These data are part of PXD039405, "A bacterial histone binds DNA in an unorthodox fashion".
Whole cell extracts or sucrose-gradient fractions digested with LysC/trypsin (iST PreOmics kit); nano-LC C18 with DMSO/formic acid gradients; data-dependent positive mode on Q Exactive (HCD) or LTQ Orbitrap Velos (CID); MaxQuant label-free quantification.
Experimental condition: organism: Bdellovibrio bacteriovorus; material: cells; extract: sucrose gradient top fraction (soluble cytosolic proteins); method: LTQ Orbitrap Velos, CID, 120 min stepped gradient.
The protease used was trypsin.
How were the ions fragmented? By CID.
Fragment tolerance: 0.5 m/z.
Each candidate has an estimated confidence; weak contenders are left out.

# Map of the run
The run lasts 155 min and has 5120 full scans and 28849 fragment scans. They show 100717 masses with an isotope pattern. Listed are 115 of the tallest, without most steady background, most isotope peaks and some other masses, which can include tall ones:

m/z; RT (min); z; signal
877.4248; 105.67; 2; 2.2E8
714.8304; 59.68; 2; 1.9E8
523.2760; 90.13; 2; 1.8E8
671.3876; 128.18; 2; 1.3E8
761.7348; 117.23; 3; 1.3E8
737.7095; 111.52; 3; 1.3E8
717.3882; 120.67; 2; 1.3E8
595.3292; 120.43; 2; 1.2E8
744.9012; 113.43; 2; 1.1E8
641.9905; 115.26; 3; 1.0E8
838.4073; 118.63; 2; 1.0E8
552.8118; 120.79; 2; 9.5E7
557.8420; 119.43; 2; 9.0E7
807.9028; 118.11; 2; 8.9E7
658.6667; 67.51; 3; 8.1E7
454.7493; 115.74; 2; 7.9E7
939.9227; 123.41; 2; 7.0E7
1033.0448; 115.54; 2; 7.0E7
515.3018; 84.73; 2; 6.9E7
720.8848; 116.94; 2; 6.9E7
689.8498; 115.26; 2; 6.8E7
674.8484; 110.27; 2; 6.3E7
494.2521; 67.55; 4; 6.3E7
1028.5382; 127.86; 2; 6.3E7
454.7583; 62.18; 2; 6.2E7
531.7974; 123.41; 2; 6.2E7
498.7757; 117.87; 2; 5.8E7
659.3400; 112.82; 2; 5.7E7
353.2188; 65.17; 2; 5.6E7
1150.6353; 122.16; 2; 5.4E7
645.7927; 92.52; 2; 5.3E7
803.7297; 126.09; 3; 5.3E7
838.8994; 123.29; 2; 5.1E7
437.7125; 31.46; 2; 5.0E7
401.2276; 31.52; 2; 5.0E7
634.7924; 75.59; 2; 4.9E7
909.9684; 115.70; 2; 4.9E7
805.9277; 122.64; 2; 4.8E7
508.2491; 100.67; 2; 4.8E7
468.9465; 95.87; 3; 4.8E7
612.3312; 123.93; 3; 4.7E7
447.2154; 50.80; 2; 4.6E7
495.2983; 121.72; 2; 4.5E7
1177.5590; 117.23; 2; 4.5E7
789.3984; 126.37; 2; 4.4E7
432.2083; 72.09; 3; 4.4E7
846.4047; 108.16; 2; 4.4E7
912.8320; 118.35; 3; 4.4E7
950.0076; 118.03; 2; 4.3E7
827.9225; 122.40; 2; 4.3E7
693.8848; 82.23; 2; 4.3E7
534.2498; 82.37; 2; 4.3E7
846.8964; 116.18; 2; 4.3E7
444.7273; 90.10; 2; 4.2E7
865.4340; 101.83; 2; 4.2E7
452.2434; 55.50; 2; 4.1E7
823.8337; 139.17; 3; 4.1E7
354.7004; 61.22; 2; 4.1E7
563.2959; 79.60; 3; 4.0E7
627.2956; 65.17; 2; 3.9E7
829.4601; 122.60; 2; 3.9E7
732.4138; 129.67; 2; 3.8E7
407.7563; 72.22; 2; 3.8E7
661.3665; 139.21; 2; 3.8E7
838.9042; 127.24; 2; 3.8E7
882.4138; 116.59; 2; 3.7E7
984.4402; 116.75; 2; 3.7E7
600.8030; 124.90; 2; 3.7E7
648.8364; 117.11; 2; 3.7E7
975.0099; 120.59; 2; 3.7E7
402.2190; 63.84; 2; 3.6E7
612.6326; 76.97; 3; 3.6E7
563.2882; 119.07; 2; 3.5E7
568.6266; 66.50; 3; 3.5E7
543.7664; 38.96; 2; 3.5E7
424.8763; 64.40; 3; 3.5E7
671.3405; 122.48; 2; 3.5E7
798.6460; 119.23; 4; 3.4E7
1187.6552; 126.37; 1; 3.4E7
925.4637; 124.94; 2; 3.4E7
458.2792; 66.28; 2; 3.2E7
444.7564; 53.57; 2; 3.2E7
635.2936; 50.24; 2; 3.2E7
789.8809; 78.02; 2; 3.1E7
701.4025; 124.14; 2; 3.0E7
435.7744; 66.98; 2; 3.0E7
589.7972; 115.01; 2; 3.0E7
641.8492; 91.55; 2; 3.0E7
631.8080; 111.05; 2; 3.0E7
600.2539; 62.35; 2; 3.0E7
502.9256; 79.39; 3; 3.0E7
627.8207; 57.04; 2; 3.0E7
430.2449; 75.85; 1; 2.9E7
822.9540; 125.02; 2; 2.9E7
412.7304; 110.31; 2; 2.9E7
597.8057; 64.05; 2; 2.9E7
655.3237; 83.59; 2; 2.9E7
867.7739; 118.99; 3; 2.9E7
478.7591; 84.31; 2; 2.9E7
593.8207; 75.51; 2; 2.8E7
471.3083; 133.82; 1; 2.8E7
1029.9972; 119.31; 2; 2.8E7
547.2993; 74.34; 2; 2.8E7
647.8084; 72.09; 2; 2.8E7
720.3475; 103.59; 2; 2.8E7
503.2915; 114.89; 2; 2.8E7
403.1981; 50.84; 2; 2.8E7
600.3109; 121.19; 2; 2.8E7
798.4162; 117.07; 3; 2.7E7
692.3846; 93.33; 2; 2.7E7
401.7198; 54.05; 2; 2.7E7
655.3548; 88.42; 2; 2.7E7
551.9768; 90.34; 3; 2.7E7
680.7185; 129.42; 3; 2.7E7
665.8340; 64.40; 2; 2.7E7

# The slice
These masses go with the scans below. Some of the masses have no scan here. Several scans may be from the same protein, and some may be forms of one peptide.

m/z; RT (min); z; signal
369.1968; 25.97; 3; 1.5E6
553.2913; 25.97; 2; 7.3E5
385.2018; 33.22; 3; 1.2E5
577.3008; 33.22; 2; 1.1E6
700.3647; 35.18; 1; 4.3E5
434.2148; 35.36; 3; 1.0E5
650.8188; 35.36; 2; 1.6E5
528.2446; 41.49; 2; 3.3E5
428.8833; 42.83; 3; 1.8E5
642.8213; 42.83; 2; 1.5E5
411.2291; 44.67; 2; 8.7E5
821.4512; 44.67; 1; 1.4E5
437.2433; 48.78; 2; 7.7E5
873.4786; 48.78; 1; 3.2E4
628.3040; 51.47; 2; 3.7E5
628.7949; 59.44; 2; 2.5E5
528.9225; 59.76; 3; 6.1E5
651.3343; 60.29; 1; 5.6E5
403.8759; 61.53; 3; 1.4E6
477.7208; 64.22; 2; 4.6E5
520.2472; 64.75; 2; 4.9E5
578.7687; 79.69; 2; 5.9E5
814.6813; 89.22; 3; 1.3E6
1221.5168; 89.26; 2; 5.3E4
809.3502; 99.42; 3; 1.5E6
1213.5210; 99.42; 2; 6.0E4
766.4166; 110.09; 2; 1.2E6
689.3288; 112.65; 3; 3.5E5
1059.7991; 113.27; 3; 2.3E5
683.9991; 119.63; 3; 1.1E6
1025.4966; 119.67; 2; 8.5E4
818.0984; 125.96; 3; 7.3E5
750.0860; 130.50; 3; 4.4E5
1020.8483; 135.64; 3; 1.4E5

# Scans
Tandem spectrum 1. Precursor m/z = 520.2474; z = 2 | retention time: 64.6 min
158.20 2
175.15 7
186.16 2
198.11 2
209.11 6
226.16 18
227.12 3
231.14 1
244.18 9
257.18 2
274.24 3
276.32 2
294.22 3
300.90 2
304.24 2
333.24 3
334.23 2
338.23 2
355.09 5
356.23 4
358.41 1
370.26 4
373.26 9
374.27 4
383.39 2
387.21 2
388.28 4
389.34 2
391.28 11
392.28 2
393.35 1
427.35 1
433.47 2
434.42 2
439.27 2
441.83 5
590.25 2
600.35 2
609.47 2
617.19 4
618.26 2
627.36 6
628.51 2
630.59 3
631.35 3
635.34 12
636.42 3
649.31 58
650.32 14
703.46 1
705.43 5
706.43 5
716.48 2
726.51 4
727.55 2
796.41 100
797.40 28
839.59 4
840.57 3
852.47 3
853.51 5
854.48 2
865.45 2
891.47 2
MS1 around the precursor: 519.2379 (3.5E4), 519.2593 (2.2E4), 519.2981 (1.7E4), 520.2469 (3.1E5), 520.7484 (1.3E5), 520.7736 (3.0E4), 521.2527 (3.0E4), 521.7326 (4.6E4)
Call: DKFEDMVR [fairly high, 95%]
Peak assignments: {"y6": 796.41, "y5": 649.31, "y6 13C": 797.40, "b2-H2O": 226.16, "y5 13C": 650.32, "b5": 635.34, "b3": 391.28, "b2": 244.18, "b3-H2O": 373.26, "y1": 175.15, "y3-NH3": 388.28, "b5 13C": 636.42, "y2": 274.24, "b7": 865.45, "y1-NH3": 158.20, "b3 13C": 392.28}

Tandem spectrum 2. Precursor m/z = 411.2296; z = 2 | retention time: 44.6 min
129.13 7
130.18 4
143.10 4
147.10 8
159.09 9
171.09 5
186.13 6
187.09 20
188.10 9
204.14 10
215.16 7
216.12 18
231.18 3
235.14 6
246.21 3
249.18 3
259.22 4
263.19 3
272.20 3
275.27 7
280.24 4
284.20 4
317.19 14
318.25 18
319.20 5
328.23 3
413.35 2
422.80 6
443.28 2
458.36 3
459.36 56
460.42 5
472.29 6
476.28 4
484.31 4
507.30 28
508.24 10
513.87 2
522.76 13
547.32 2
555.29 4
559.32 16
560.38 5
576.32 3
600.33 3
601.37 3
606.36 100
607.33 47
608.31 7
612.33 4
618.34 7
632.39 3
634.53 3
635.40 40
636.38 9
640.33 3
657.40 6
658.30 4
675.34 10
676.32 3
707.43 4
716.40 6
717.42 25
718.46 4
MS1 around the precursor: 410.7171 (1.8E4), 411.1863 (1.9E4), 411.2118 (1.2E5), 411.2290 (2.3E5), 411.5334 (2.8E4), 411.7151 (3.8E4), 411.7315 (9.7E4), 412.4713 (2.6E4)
Call: NTFIAAGK [high, 99%]
Peak assignments: {"y6": 606.36, "y5": 459.36, "y6 13C": 607.33, "y2-NH3": 187.09, "b2": 216.12, "y2": 204.14, "b7": 675.34, "y1": 147.10, "y3": 275.27, "b6": 618.34, "y1-H2O": 129.13, "b7-H2O": 657.40, "y2-H2O": 186.13, "y5 13C": 460.42, "y7": 707.43, "b4": 476.28, "b6-H2O": 600.33, "b7 13C": 676.32, "b5": 547.32}

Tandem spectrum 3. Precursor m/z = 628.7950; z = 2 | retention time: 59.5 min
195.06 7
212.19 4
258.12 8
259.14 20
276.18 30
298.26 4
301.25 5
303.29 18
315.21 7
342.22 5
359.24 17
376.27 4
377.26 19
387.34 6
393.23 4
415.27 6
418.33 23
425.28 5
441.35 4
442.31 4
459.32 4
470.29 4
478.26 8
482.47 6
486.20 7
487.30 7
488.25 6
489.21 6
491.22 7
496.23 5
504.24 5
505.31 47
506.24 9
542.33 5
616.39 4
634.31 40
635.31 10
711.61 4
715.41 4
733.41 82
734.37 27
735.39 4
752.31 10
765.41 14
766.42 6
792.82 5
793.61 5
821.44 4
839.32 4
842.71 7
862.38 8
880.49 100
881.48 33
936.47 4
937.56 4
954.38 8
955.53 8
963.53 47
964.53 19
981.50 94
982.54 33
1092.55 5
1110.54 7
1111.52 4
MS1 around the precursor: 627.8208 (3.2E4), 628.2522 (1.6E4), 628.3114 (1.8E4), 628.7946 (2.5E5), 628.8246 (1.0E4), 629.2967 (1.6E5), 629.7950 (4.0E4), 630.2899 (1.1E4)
Call: M[Oxidation]QTFVESN[Deamidated]GVK [high, 99%]
Peak assignments: {"y8": 880.49, "y9": 981.50, "y7": 733.41, "y5": 505.31, "y6": 634.31, "y8 13C": 881.48, "y9 13C": 982.54, "b2": 276.18, "y4": 418.33, "b2-NH3": 259.14, "b3": 377.26, "y3": 303.29, "b3-H2O": 359.24, "y6 13C": 635.31, "b6": 752.31, "b2-H2O": 258.12, "y8-H2O": 862.38, "b8": 954.38, "b10": 1110.54, "a4": 496.23, "b7-H2O": 821.44, "y6-H2O": 616.39, "b8-H2O": 936.47, "b10 13C": 1111.52, "y7-H2O": 715.41, "b7": 839.32}

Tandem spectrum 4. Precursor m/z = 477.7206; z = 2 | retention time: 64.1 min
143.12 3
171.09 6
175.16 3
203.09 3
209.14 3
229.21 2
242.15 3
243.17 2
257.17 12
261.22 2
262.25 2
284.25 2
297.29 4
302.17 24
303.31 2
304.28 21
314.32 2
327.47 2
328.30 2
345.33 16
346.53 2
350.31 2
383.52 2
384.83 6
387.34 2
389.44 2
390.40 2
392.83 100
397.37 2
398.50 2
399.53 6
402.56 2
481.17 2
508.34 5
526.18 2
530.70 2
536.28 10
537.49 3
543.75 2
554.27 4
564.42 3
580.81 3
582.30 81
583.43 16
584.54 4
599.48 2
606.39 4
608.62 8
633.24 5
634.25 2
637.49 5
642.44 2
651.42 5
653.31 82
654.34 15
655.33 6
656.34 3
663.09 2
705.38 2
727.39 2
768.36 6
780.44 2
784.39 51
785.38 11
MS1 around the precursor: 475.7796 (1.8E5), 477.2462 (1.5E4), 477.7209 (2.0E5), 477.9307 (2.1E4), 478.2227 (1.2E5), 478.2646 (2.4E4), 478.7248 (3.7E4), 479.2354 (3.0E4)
Call: GLMAYDER [high, 99%]
Peak assignments: {"y6++": 392.83, "y5": 653.31, "y4": 582.30, "y6": 784.39, "b3": 302.17, "y2": 304.28, "y4 13C": 583.43, "y5 13C": 654.34, "y6 13C": 785.38, "b5": 536.28, "b2": 171.09, "b6-H2O": 633.24, "b6": 651.42, "a5": 508.34, "y1": 175.16, "a2": 143.12, "b6-H2O 13C": 634.25}

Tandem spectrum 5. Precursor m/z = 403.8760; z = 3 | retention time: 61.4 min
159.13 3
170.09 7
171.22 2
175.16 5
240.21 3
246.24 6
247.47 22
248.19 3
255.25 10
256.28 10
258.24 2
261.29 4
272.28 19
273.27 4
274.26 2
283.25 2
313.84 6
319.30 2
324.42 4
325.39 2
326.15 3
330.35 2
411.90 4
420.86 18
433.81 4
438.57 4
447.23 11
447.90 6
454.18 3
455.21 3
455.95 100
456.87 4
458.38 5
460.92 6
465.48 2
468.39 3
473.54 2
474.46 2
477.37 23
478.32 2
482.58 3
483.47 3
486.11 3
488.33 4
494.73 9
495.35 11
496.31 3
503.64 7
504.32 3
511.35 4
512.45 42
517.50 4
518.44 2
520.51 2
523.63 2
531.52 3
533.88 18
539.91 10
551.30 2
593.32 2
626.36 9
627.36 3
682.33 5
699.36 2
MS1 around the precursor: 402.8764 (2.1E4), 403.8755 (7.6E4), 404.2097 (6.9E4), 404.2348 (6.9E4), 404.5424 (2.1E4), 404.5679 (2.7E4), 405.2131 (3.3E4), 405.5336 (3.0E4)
Call: WLNGIDQHAR [high, 99%]
Peak assignments: {"y8++": 455.95, "y9++": 512.45, "y6+++": 247.47, "a2": 272.28, "y4++": 256.28, "y5": 626.36, "y2": 246.24, "y1": 175.16, "y4": 511.35, "y5 13C": 627.36, "b6": 699.36}

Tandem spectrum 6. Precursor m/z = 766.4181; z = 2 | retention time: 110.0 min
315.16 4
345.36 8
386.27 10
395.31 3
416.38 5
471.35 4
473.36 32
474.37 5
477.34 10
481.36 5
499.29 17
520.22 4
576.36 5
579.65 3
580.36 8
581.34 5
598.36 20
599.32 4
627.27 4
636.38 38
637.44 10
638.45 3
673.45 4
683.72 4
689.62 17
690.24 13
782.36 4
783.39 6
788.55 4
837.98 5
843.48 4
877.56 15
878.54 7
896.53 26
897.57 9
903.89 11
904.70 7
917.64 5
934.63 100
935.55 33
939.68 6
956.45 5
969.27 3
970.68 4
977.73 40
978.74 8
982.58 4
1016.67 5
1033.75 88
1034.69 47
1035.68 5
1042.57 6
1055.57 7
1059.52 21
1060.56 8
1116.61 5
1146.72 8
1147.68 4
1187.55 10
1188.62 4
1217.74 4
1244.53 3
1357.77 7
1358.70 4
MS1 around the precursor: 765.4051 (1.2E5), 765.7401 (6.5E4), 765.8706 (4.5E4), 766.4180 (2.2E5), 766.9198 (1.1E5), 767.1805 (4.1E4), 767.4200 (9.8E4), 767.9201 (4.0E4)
Call: ADQAIVGQLYGAGIR [high, 99%]
Peak assignments: {"y9": 934.63, "y10": 1033.75, "y10 13C": 1034.69, "y6": 636.38, "y9 13C": 935.55, "y5": 473.36, "b9": 896.53, "b10": 1059.52, "b6": 598.36, "b5": 499.29, "y8": 877.56, "b12": 1187.55, "y6 13C": 637.44, "b4": 386.27, "b9 13C": 897.57, "y11": 1146.72, "b6-H2O": 580.36, "b10 13C": 1060.56, "y3": 345.36, "b14": 1357.77, "b8": 783.39, "b10-NH3": 1042.57, "b11": 1116.61, "y5 13C": 474.37, "y10-NH3": 1016.67, "b5-H2O": 481.36, "y4": 416.38, "b6 13C": 599.32, "y11 13C": 1147.68, "b14 13C": 1358.70, "y13++": 673.45, "b12 13C": 1188.62, "b3": 315.16, "a5": 471.35, "y12": 1217.74}

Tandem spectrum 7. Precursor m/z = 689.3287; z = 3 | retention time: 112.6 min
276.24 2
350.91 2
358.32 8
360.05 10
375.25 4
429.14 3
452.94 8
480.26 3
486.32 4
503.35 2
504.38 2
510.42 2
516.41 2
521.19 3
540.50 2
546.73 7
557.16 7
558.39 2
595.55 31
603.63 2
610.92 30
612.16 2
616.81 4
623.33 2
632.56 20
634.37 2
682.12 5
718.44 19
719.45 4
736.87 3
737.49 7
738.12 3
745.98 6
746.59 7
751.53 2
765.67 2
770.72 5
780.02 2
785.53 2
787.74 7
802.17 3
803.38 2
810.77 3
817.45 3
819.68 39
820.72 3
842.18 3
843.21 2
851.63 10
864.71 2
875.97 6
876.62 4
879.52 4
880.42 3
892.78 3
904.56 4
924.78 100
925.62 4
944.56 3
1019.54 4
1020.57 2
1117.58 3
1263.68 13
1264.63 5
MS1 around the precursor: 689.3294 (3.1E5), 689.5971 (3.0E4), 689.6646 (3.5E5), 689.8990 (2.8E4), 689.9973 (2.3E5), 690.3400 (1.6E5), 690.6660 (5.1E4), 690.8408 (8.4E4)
Call: SMPLM[Oxidation]QVPFDSVHTFGEK [high, 99%]
Peak assignments: {"y16++": 924.78, "y14++": 819.68, "y16-H2O+++": 610.92, "y11++": 632.56, "y6": 718.44, "y11": 1263.68, "y6++": 360.05, "y8++": 452.94, "y15++": 875.97, "y13++": 745.98, "y11 13C": 1264.63, "y6 13C": 719.45, "y8": 904.56, "y9": 1019.54, "y4": 480.26, "y7": 817.45, "b4": 429.14, "y9++": 510.42, "y2": 276.24, "y9 13C": 1020.57}

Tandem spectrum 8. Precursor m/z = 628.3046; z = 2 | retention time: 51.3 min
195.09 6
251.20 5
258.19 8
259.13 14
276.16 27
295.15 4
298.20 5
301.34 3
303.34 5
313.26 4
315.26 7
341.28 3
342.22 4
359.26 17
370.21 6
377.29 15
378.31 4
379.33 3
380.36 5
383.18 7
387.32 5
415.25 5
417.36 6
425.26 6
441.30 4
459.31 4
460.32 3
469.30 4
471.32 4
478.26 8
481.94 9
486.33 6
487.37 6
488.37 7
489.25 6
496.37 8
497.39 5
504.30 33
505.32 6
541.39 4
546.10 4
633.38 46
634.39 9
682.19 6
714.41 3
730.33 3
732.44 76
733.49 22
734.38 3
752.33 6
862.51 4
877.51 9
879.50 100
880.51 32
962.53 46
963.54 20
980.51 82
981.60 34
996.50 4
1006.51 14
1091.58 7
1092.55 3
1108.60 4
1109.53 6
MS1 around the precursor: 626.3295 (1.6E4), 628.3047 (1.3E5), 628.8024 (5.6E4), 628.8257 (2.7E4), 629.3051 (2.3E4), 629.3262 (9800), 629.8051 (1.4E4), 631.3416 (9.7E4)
Compared with scan 3, this peptide measures about 0.98 Da lighter. Recurring here: scan 3's b2, b3, b6 and y3.
Call: M[Oxidation]QTFVESNGVK [high, 99%]
Peak assignments: {"y8": 879.50, "y9": 980.51, "y7": 732.44, "y6": 633.38, "y9 13C": 981.60, "y5": 504.30, "y8 13C": 880.51, "b2": 276.16, "y7 13C": 733.49, "b3-H2O": 359.26, "b3": 377.29, "b2-NH3": 259.13, "y6 13C": 634.39, "y9-H2O++": 481.94, "b2-H2O": 258.19, "y4": 417.36, "y5-NH3": 487.37, "y5-H2O": 486.33, "b6": 752.33, "y5 13C": 505.32, "b10": 1109.53, "y3": 303.34, "y8-NH3": 862.51, "b3 13C": 378.31, "y10": 1108.60, "y7-H2O": 714.41}

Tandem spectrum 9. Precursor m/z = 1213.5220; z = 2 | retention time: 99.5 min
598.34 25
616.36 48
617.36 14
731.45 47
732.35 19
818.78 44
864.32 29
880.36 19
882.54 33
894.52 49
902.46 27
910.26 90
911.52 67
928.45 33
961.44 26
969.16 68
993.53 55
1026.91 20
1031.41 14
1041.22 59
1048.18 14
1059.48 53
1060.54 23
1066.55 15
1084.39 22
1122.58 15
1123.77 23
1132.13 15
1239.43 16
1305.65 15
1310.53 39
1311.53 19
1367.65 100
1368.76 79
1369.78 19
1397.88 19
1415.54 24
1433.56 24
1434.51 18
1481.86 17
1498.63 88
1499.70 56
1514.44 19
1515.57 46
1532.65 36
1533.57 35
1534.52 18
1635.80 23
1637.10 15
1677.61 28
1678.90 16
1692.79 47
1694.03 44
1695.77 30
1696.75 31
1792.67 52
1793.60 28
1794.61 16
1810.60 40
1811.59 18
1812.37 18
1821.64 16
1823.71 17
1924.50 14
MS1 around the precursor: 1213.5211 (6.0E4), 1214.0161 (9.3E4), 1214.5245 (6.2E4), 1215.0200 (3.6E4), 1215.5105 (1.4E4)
Call: ESSADDEGHMGTSEVYDQIDLK [high, 99%]
Peak assignments: {"y12": 1367.65, "b9-H2O": 910.26, "y13": 1498.63, "y12 13C": 1368.76, "y17++": 969.16, "y16++": 911.52, "b10-H2O": 1041.22, "y13 13C": 1499.70, "y8": 993.53, "b10": 1059.48, "b17-H2O": 1792.67, "y7": 894.52, "y5": 616.36, "y15": 1692.79, "y6": 731.45, "y14++": 818.78, "b17": 1810.60, "y11": 1310.53, "b15": 1532.65, "b15 13C": 1533.57, "b9": 928.45, "b16 13C": 1696.75, "b16": 1695.77, "b16-H2O": 1677.61, "b17-H2O 13C": 1793.60, "y16-H2O++": 902.46, "y5-H2O": 598.34, "b14": 1433.56, "b14-H2O": 1415.54, "y14": 1635.80, "b10 13C": 1060.54, "y18++ or b19++": 1026.91, "y11 13C": 1311.53, "y6 13C": 732.35, "b15-H2O": 1514.44, "b14 13C": 1434.51, "b17 13C": 1811.59, "y16": 1821.64, "y9": 1122.58, "a10": 1031.41, "y5 13C": 617.36}

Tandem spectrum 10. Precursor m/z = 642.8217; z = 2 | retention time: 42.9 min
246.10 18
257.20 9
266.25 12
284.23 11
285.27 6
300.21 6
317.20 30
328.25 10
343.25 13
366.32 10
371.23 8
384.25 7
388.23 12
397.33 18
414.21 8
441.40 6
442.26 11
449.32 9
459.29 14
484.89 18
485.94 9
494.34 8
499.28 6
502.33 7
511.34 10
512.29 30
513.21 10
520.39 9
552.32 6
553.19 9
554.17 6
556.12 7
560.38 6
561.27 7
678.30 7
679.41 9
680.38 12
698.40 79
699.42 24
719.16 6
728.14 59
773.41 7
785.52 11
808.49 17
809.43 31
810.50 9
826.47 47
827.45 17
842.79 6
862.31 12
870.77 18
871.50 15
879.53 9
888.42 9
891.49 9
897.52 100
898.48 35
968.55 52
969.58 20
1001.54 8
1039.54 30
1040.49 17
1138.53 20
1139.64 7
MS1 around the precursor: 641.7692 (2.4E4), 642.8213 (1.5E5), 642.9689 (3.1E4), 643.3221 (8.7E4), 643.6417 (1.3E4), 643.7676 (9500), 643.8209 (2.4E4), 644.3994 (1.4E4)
Call: MNAAAQSVDIHK [high, 99%]
Peak assignments: {"y8": 897.52, "y6": 698.40, "y9": 968.55, "y7": 826.47, "y8 13C": 898.48, "y7-NH3": 809.43, "b3": 317.20, "y10": 1039.54, "y4": 512.29, "y6 13C": 699.42, "y9 13C": 969.58, "b11": 1138.53, "b2": 246.10, "y3": 397.33, "y9++": 484.89, "y10 13C": 1040.49, "y7 13C": 827.45, "y7-H2O": 808.49, "b5": 459.29, "b4": 388.23, "y6-H2O": 680.38, "y2-H2O": 266.25, "y2": 284.23, "b5-NH3": 442.26, "y4 13C": 513.21, "y8-H2O": 879.53, "y7-NH3 13C": 810.50, "y8++": 449.32, "b9": 888.42, "y10++": 520.39, "y4-H2O": 494.34, "b10": 1001.54, "y7++": 414.21, "b4-NH3": 371.23, "b11 13C": 1139.64, "b8": 773.41, "b3-NH3": 300.21}

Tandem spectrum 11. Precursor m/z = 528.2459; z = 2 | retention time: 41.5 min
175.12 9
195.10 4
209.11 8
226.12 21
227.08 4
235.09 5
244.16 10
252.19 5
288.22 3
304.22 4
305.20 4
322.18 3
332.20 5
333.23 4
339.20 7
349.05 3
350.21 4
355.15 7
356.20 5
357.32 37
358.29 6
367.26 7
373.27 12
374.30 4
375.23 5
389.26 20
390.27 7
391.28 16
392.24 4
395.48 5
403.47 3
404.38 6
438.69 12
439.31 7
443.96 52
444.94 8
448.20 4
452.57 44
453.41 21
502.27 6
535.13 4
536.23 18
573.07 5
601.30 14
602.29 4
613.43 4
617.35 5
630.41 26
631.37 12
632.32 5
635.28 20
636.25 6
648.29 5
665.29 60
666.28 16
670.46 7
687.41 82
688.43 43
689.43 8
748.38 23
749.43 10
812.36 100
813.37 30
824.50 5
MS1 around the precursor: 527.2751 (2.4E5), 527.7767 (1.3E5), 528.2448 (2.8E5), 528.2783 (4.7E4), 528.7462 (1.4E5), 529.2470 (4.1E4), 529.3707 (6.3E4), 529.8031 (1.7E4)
Compared with scan 1, the neutral mass is about 16.00 Da heavier. Shared peaks include that scan's b2, b3, b5 and y1. Shifted by that mass: that scan's y5 to 665.29, y6 to 812.36.
Call: DKFEDM[Oxidation]VR [high, 99%]
Peak assignments: {"y6": 812.36, "y5": 665.29, "y6 13C": 813.37, "b2-H2O": 226.12, "b5": 635.28, "y4": 536.23, "y5 13C": 666.28, "b3": 391.28, "b3-H2O": 373.27, "b2": 244.16, "y1": 175.12, "b5 13C": 636.25, "b4-H2O": 502.27, "y5-NH3": 648.29, "b5-H2O": 617.35, "b3 13C": 392.24}

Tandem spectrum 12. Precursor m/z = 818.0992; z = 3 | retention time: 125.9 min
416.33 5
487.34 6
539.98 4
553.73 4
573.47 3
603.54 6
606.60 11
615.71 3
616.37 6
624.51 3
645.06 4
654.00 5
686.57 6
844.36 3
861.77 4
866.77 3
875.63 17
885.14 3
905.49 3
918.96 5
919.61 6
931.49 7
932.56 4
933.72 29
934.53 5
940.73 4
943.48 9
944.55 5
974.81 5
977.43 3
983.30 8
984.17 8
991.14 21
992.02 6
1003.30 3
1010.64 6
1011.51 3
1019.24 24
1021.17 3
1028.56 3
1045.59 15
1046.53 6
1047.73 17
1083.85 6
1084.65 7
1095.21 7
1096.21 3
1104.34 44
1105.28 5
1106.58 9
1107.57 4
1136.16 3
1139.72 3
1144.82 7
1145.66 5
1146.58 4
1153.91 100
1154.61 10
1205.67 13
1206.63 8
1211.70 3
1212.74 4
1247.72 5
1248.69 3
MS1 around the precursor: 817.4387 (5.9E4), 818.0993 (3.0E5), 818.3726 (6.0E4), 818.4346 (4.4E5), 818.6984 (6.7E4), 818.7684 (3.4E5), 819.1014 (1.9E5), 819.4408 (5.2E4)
Call: LFFGHEIVYVTTNDLSEAGLVK [high, 99%]
Peak assignments: {"b21++": 1153.91, "b20++": 1104.34, "b18++": 1019.24, "b15++": 875.63, "b19++": 1047.73, "y10": 1045.59, "b10": 1205.67, "b9": 1106.58, "b8": 943.48, "b17++": 983.30, "b10 13C": 1206.63, "y9": 931.49, "y10 13C": 1046.53, "y5": 487.34, "y6": 616.37, "b11++": 654.00, "b8 13C": 944.55, "y12": 1247.72, "b16++": 918.96, "y4": 416.33, "y9 13C": 932.56, "b9 13C": 1107.57, "y12++": 624.51, "b7": 844.36, "y10-NH3": 1028.56, "y12 13C": 1248.69}

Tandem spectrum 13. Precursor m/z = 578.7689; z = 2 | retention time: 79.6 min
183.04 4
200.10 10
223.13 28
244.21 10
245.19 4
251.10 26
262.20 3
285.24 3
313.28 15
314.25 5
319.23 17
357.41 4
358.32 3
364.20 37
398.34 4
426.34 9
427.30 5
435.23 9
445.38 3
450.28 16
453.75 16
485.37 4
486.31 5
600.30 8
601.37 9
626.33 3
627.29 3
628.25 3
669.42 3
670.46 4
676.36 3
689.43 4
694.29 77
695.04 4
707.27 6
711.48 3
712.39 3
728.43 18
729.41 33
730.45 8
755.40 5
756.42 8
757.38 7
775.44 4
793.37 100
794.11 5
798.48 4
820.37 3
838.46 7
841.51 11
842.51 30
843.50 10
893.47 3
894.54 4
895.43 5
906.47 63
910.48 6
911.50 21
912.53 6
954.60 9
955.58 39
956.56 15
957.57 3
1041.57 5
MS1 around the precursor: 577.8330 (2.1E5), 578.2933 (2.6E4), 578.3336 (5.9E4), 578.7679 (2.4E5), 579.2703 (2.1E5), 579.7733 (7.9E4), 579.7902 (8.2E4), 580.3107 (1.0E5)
Call: SYIVDEMGSR [high, 99%]
Peak assignments: {"y7": 793.37, "y6": 694.29, "y8": 906.47, "b3": 364.20, "a2": 223.13, "b2": 251.10, "y3": 319.23, "y4": 450.28, "y8++": 453.75, "y2-H2O": 244.21, "a4": 435.23, "b7": 838.46, "b6": 707.27, "b8": 895.43, "b6-H2O": 689.43, "y7-H2O": 775.44, "b7-H2O": 820.37, "y2": 262.20, "y6-H2O": 676.36}

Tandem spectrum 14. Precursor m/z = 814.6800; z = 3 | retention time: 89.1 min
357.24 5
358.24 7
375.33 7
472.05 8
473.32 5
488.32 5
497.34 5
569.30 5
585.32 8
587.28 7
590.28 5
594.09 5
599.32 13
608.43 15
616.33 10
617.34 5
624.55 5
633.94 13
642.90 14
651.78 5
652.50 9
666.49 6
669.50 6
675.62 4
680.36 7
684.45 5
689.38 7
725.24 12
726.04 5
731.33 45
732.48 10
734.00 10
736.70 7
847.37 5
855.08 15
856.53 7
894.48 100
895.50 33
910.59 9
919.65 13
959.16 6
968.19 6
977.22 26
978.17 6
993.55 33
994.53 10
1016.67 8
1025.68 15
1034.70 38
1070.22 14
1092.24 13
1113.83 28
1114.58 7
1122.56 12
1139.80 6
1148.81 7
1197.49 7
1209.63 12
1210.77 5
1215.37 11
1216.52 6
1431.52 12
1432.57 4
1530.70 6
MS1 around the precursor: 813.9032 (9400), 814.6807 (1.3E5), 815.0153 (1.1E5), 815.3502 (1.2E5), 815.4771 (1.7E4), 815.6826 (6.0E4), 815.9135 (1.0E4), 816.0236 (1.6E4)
Against scan 9, this peptide measures about 15.99 Da heavier. Recurring here: that scan's y5, y6, y7, y8 and y9. Shifted by that mass, divided by the ion's charge: scan 9's y16++ to 919.65, y17++ to 977.22.
Call: ESSADDEGHM[Oxidation]GTSEVYDQIDLK [high, 99%]
Peak assignments: {"y7": 894.48, "y6": 731.33, "y18++ or b19++": 1034.70, "y8": 993.55, "y7 13C": 895.50, "y20++": 1113.83, "y17++": 977.22, "y15++": 855.08, "y18-H2O++ or b19-H2O++": 1025.68, "b12-H2O++": 608.43, "y19++": 1070.22, "y16++": 919.65, "b20++": 1092.24, "y5-NH3": 599.32, "y9": 1122.56, "b14++": 725.24, "b14-H2O": 1431.52, "y10": 1209.63, "b12-H2O": 1215.37, "y5": 616.33, "y8 13C": 994.53, "y6 13C": 732.48, "y16-H2O++": 910.59, "b16++": 856.53, "b6-H2O": 587.28, "b12-H2O 13C": 1216.52, "y12++": 684.45, "y4": 488.32, "y8++": 497.34, "y10 13C": 1210.77, "b16-H2O++": 847.37, "b14-H2O 13C": 1432.57}

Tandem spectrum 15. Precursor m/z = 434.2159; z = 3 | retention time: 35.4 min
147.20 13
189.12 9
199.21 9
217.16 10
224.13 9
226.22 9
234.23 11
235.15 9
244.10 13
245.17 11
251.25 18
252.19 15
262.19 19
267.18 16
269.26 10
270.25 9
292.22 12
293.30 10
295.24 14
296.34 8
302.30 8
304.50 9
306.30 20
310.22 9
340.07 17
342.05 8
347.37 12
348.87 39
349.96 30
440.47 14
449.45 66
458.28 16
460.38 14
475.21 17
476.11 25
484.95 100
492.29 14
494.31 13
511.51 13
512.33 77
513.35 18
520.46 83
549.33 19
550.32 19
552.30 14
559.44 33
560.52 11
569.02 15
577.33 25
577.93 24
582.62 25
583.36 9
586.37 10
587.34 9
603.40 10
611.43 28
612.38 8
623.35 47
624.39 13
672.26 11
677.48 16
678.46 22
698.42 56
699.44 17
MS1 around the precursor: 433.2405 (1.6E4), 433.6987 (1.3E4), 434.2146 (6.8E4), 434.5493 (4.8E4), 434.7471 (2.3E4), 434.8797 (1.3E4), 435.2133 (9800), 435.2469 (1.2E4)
Relative to scan 10, the neutral mass is about 16.00 Da heavier. The peaks in common include that scan's y4, y6, y8++, y9++ and y10++. Shifted by that mass: that scan's b2 to 262.19, b5 to 475.21.
Call: M[Oxidation]NAAAQSVDIHK [high, 99%]
Peak assignments: {"y9++": 484.95, "y10++": 520.46, "y4": 512.33, "y8++": 449.45, "y6": 698.42, "y5": 611.43, "y11++": 577.33, "b2": 262.19, "y4 13C": 513.35, "b5": 475.21, "y6 13C": 699.44, "y2-NH3": 267.18, "b2-H2O": 244.10, "y1": 147.20, "y4-H2O": 494.31, "b6++": 302.30, "y5 13C": 612.38}

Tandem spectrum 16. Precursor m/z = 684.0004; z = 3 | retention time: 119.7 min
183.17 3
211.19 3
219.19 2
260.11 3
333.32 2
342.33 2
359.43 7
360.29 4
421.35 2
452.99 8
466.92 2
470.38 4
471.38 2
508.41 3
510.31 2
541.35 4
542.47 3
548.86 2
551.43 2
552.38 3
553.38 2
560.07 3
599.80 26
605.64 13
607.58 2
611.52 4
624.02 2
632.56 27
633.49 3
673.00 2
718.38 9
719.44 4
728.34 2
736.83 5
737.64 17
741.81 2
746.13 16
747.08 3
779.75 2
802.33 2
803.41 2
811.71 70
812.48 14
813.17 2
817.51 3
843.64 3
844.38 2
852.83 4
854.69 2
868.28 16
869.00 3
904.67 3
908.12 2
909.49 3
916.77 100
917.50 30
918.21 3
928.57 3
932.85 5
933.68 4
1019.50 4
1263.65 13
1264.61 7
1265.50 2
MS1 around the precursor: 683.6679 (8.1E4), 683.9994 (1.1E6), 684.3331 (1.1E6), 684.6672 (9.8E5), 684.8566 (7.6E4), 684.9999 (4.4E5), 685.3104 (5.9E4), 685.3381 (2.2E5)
Compared with scan 7, the neutral mass is about 15.98 Da lighter. Shared peaks include scan 7's y7, y8, y8++, y9, y9++, y11, y11++ and y13++. Shifted by that mass, divided by the ion's charge: that scan's y14++ to 811.71, y15++ to 868.28, y16++ to 916.77.
Call: SMPLMQVPFDSVHTFGEK [high, 99%]
Peak assignments: {"y16++": 916.77, "y14++": 811.71, "y11++": 632.56, "y13++": 746.13, "y15++": 868.28, "y11": 1263.65, "y6": 718.38, "y8++": 452.99, "y11 13C": 1264.61, "y6 13C": 719.44, "y9": 1019.50, "y8": 904.67, "y7": 817.51, "b2": 219.19, "y9++": 510.31}

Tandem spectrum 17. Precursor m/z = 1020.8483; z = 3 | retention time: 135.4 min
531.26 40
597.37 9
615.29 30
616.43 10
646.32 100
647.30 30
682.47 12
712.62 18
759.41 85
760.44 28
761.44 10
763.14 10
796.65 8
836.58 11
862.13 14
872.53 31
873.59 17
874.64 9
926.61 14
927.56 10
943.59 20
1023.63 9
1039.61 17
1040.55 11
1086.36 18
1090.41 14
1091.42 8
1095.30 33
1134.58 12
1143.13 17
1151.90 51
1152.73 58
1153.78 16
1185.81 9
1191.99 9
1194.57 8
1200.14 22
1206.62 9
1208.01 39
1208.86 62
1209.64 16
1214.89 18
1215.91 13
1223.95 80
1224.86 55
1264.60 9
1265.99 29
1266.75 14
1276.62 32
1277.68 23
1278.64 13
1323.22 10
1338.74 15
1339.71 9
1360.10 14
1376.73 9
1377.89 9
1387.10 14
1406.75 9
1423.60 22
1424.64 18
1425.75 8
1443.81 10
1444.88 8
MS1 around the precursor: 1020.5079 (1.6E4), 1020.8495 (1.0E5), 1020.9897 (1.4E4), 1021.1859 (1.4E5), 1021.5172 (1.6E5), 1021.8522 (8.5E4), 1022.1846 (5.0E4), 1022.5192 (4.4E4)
Call: DKEEIPLTILGEGEIFGEM[Oxidation]ALIDNQNR [high, 99%]
Peak assignments: {"y5": 646.32, "y6": 759.41, "y22++": 1223.95, "b10": 1152.73, "b21++": 1151.90, "y4": 531.26, "b22++": 1208.01, "b20++": 1095.30, "y11": 1276.62, "y7": 872.53, "b5": 615.29, "y5 13C": 647.30, "b23++": 1265.99, "y6 13C": 760.44, "y11 13C": 1277.68, "y12": 1423.60, "y8": 943.59, "y12 13C": 1424.64, "b9": 1039.61, "y7 13C": 873.59, "b10 13C": 1153.78, "b12": 1338.74, "y15++": 862.13, "y16++ or b8": 926.61, "y9": 1090.41, "b9 13C": 1040.55, "b14++": 763.14, "b5 13C": 616.43, "b26++": 1443.81, "b12 13C": 1339.71, "y9 13C": 1091.42}

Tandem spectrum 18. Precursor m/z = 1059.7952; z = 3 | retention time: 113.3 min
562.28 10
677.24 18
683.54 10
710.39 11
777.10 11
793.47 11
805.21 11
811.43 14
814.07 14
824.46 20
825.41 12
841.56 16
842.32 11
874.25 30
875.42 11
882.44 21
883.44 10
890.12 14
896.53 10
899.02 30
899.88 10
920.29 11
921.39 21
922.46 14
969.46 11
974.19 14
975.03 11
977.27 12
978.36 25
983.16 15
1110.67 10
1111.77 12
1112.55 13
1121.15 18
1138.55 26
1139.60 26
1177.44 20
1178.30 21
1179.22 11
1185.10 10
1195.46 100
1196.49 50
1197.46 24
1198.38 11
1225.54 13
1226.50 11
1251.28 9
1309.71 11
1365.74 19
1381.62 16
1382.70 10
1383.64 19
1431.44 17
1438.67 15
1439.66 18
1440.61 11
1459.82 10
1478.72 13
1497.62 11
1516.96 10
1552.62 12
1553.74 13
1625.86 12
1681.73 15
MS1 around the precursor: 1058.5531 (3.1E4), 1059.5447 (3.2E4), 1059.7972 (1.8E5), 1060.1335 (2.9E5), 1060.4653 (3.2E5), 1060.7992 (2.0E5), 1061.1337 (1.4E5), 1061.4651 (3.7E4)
Call: IAHEC[Carbamidomethyl]VTAIDDGTIENGWGSLNM[Oxidation]DDEGNK [high, 99%]
Peak assignments: {"y11": 1195.46, "y11 13C": 1196.49, "b17++": 899.02, "y10": 1138.55, "b8": 882.44, "y8-NH3": 921.39, "b22++ or y11-H2O": 1177.44, "y7": 824.46, "b13": 1383.64, "y6": 677.24, "y12": 1381.62, "y15++": 841.56, "b18-H2O++": 983.16, "y15": 1681.73, "y13": 1438.67, "y8-NH3 13C": 922.46, "b7": 811.43, "b17-H2O++": 890.12, "y14 13C": 1553.74, "b11 or y23-H2O++": 1225.54, "b14-H2O": 1478.72, "y18++": 977.27, "y14": 1552.62, "b15": 1625.86, "y7 13C": 825.41, "y14++": 777.10, "b6": 710.39, "b8 13C": 883.44, "y5": 562.28, "b10": 1110.67, "y12 13C": 1382.70, "b23++": 1251.28}

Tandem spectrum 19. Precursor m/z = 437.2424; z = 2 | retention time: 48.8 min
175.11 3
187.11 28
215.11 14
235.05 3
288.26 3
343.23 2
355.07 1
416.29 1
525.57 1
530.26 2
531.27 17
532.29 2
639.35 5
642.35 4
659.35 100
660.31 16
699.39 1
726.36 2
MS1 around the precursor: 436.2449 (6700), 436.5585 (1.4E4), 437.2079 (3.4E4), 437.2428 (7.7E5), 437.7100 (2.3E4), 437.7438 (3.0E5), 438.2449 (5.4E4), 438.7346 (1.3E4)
Call: TIQDQLR [high, 99%]
Peak assignments: {"y5": 659.35, "a2": 187.11, "y4": 531.27, "y5 13C": 660.31, "b2": 215.11, "y5-NH3": 642.35, "y1": 175.11, "y2": 288.26, "b3": 343.23, "y4 13C": 532.29, "b6": 699.39, "y3": 416.29}

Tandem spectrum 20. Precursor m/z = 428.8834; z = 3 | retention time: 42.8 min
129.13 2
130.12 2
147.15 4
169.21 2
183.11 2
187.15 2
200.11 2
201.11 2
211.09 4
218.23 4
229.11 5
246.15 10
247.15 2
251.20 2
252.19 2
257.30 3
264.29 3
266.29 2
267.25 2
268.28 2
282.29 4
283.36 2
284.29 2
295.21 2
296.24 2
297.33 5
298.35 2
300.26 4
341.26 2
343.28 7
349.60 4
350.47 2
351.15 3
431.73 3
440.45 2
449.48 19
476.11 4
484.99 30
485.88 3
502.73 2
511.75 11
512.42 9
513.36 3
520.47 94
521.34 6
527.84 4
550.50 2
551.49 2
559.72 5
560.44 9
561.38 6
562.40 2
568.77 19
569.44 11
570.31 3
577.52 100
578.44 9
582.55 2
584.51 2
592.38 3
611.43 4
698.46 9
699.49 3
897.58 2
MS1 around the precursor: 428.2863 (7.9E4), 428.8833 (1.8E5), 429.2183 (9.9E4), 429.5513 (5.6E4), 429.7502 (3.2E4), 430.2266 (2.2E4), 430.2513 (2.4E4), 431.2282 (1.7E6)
The same neutral mass as scan 10, in a different charge state and at about the same time. Recurring here: that scan's b2, y2, y4, y6, y8, y8++, y9++ and y10++.
Call: MNAAAQSVDIHK [high, 99%]
Peak assignments: {"y11++": 577.52, "y10++": 520.47, "y9++": 484.99, "y8++": 449.48, "y11-NH3++ or y11-H2O++": 568.77, "y10-NH3++ or y10-H2O++": 511.75, "b2": 246.15, "y6": 698.46, "y4": 512.42, "b2-NH3": 229.11, "y5": 611.43, "y1": 147.15, "a2": 218.23, "y4 13C": 513.36, "y6 13C": 699.49, "y2": 284.29, "y1-H2O": 129.13, "y2-NH3": 267.25, "y8": 897.58}

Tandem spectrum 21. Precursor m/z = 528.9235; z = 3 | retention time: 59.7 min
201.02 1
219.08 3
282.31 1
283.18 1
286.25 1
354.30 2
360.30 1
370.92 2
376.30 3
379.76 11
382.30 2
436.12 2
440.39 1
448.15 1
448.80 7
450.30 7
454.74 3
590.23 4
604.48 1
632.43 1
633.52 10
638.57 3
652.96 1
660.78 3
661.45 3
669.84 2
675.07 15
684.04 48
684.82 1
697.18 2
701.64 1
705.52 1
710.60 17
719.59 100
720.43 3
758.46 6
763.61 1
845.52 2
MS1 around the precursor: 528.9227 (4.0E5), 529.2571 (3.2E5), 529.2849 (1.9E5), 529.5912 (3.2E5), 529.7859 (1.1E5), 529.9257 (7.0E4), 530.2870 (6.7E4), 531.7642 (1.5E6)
Call: no peptide assigned

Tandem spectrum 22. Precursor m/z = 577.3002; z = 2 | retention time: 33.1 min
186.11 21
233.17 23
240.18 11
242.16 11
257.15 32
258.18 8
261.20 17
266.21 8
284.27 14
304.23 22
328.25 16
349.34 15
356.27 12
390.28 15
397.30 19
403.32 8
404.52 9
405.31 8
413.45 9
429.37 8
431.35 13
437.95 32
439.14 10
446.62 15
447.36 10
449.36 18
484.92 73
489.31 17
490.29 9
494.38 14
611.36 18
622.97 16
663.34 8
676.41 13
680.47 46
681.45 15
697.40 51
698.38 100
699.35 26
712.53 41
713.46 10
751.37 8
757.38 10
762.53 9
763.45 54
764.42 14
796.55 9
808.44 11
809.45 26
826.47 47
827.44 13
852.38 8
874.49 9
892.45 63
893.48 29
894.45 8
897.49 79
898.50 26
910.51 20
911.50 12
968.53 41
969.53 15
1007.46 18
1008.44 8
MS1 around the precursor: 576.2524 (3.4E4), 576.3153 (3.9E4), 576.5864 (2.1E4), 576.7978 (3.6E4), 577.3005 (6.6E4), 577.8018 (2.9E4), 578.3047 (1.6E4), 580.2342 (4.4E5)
Against scan 20, this peptide measures about 131.04 Da lighter. The peaks in common include scan 20's y2, y5, y6, y8, y8++ and y9++.
Call: NAAAQSVDIHK [high, 99%]
Peak assignments: {"y6": 698.38, "y8": 897.49, "y9++": 484.92, "y7": 826.47, "y9": 968.53, "b3": 257.15, "y7-NH3": 809.45, "y8 13C": 898.50, "y6 13C": 699.35, "b2": 186.11, "y3": 397.30, "y5": 611.36, "y8++": 449.36, "b10": 1007.46, "b4": 328.25, "y9 13C": 969.53, "y2": 284.27, "y7 13C": 827.44, "y7-H2O": 808.44, "b3-NH3": 240.18, "b8": 757.38, "y2-H2O": 266.21, "b10 13C": 1008.44, "b9-H2O": 852.38}

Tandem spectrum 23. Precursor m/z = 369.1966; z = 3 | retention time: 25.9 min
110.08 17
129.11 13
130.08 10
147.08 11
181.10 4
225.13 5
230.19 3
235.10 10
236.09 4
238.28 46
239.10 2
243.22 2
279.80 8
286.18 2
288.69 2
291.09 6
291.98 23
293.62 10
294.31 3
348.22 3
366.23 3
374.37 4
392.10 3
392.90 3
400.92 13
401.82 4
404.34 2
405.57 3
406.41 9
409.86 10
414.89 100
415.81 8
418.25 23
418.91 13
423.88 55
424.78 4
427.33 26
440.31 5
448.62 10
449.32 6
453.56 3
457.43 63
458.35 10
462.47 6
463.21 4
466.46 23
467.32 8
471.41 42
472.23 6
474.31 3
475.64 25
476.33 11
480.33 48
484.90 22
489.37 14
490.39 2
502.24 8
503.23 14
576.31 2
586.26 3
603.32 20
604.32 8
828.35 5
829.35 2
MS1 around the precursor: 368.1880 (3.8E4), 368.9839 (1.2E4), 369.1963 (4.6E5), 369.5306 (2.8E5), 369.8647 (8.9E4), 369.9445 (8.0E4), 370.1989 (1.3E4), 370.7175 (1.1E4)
Call: HDLHTQNIK [high, 99%]
Peak assignments: {"b7-H2O++": 414.89, "b7++": 423.88, "b8++": 480.33, "b8-H2O++": 471.41, "y7++": 427.33, "y7-H2O++": 418.25, "y8++": 484.90, "y5": 603.32, "imm. H": 110.08, "b4": 503.23, "y1-H2O": 129.11, "y1": 147.08, "b2-H2O": 235.10, "y4": 502.24, "a2": 225.13, "b7-H2O": 828.35, "y3": 374.37, "b3-H2O": 348.22, "b3": 366.23}

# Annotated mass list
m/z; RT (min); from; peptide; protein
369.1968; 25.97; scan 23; HDLHTQNIK; Signal transduction protein (Q6MLN6)
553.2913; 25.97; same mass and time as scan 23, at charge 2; HDLHTQNIK; Signal transduction protein (Q6MLN6)
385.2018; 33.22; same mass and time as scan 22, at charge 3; NAAAQSVDIHK; Signal transduction protein (Q6MLN6)
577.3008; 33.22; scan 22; NAAAQSVDIHK; Signal transduction protein (Q6MLN6)
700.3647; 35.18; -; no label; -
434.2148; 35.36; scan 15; M[Oxidation]NAAAQSVDIHK; Signal transduction protein (Q6MLN6)
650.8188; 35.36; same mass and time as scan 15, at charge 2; M[Oxidation]NAAAQSVDIHK; Signal transduction protein (Q6MLN6)
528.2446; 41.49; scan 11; DKFEDM[Oxidation]VR; tldD
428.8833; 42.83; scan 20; MNAAAQSVDIHK; Signal transduction protein (Q6MLN6)
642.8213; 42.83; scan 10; MNAAAQSVDIHK; Signal transduction protein (Q6MLN6)
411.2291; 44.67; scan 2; NTFIAAGK; tldD
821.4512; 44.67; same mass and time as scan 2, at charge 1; NTFIAAGK; tldD
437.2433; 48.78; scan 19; TIQDQLR; Signal transduction protein (Q6MLN6)
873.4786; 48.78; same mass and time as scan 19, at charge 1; TIQDQLR; Signal transduction protein (Q6MLN6)
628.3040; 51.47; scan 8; M[Oxidation]QTFVESNGVK; tldD
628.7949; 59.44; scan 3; M[Oxidation]QTFVESN[Deamidated]GVK; tldD
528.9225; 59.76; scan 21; no label; -
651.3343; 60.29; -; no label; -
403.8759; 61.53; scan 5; WLNGIDQHAR; tldD
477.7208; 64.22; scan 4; GLMAYDER; tldD
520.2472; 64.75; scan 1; DKFEDMVR; tldD
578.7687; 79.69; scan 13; SYIVDEMGSR; tldD
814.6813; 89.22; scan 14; ESSADDEGHM[Oxidation]GTSEVYDQIDLK; tldD
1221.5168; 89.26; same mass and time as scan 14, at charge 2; ESSADDEGHM[Oxidation]GTSEVYDQIDLK; tldD
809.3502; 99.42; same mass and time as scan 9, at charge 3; ESSADDEGHMGTSEVYDQIDLK; tldD
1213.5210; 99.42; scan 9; ESSADDEGHMGTSEVYDQIDLK; tldD
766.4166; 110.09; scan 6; ADQAIVGQLYGAGIR; tldD
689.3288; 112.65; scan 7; SMPLM[Oxidation]QVPFDSVHTFGEK; tldD
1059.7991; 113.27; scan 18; IAHEC[Carbamidomethyl]VTAIDDGTIENGWGSLNM[Oxidation]DDEGNK; tldD
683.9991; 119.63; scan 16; SMPLMQVPFDSVHTFGEK; tldD
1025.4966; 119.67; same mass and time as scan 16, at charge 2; SMPLMQVPFDSVHTFGEK; tldD
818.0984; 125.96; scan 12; LFFGHEIVYVTTNDLSEAGLVK; tldD
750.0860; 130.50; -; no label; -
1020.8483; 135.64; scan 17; DKEEIPLTILGEGEIFGEM[Oxidation]ALIDNQNR; Signal transduction protein (Q6MLN6)

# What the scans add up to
- Scans 1, 2, 3, 4, 5, 6, 7, 8, 9, 11, 12, 13, 14, 16 and 18: 11 peptides of Putative Zn-dependent protease (tldD, Q6MPA1). These scans cover residues 42-78, 95-112, 124-133, 160-167, 174-206, 271-299, 313-322 and 347-362 of its 462 residues.
- Scans 10, 15, 17, 19, 20, 22 and 23: 5 peptides of Signal transduction protein (Bd1971, Q6MLN6). These scans cover residues 1-12, 41-67, 223-229 and 267-275 of its 400 residues.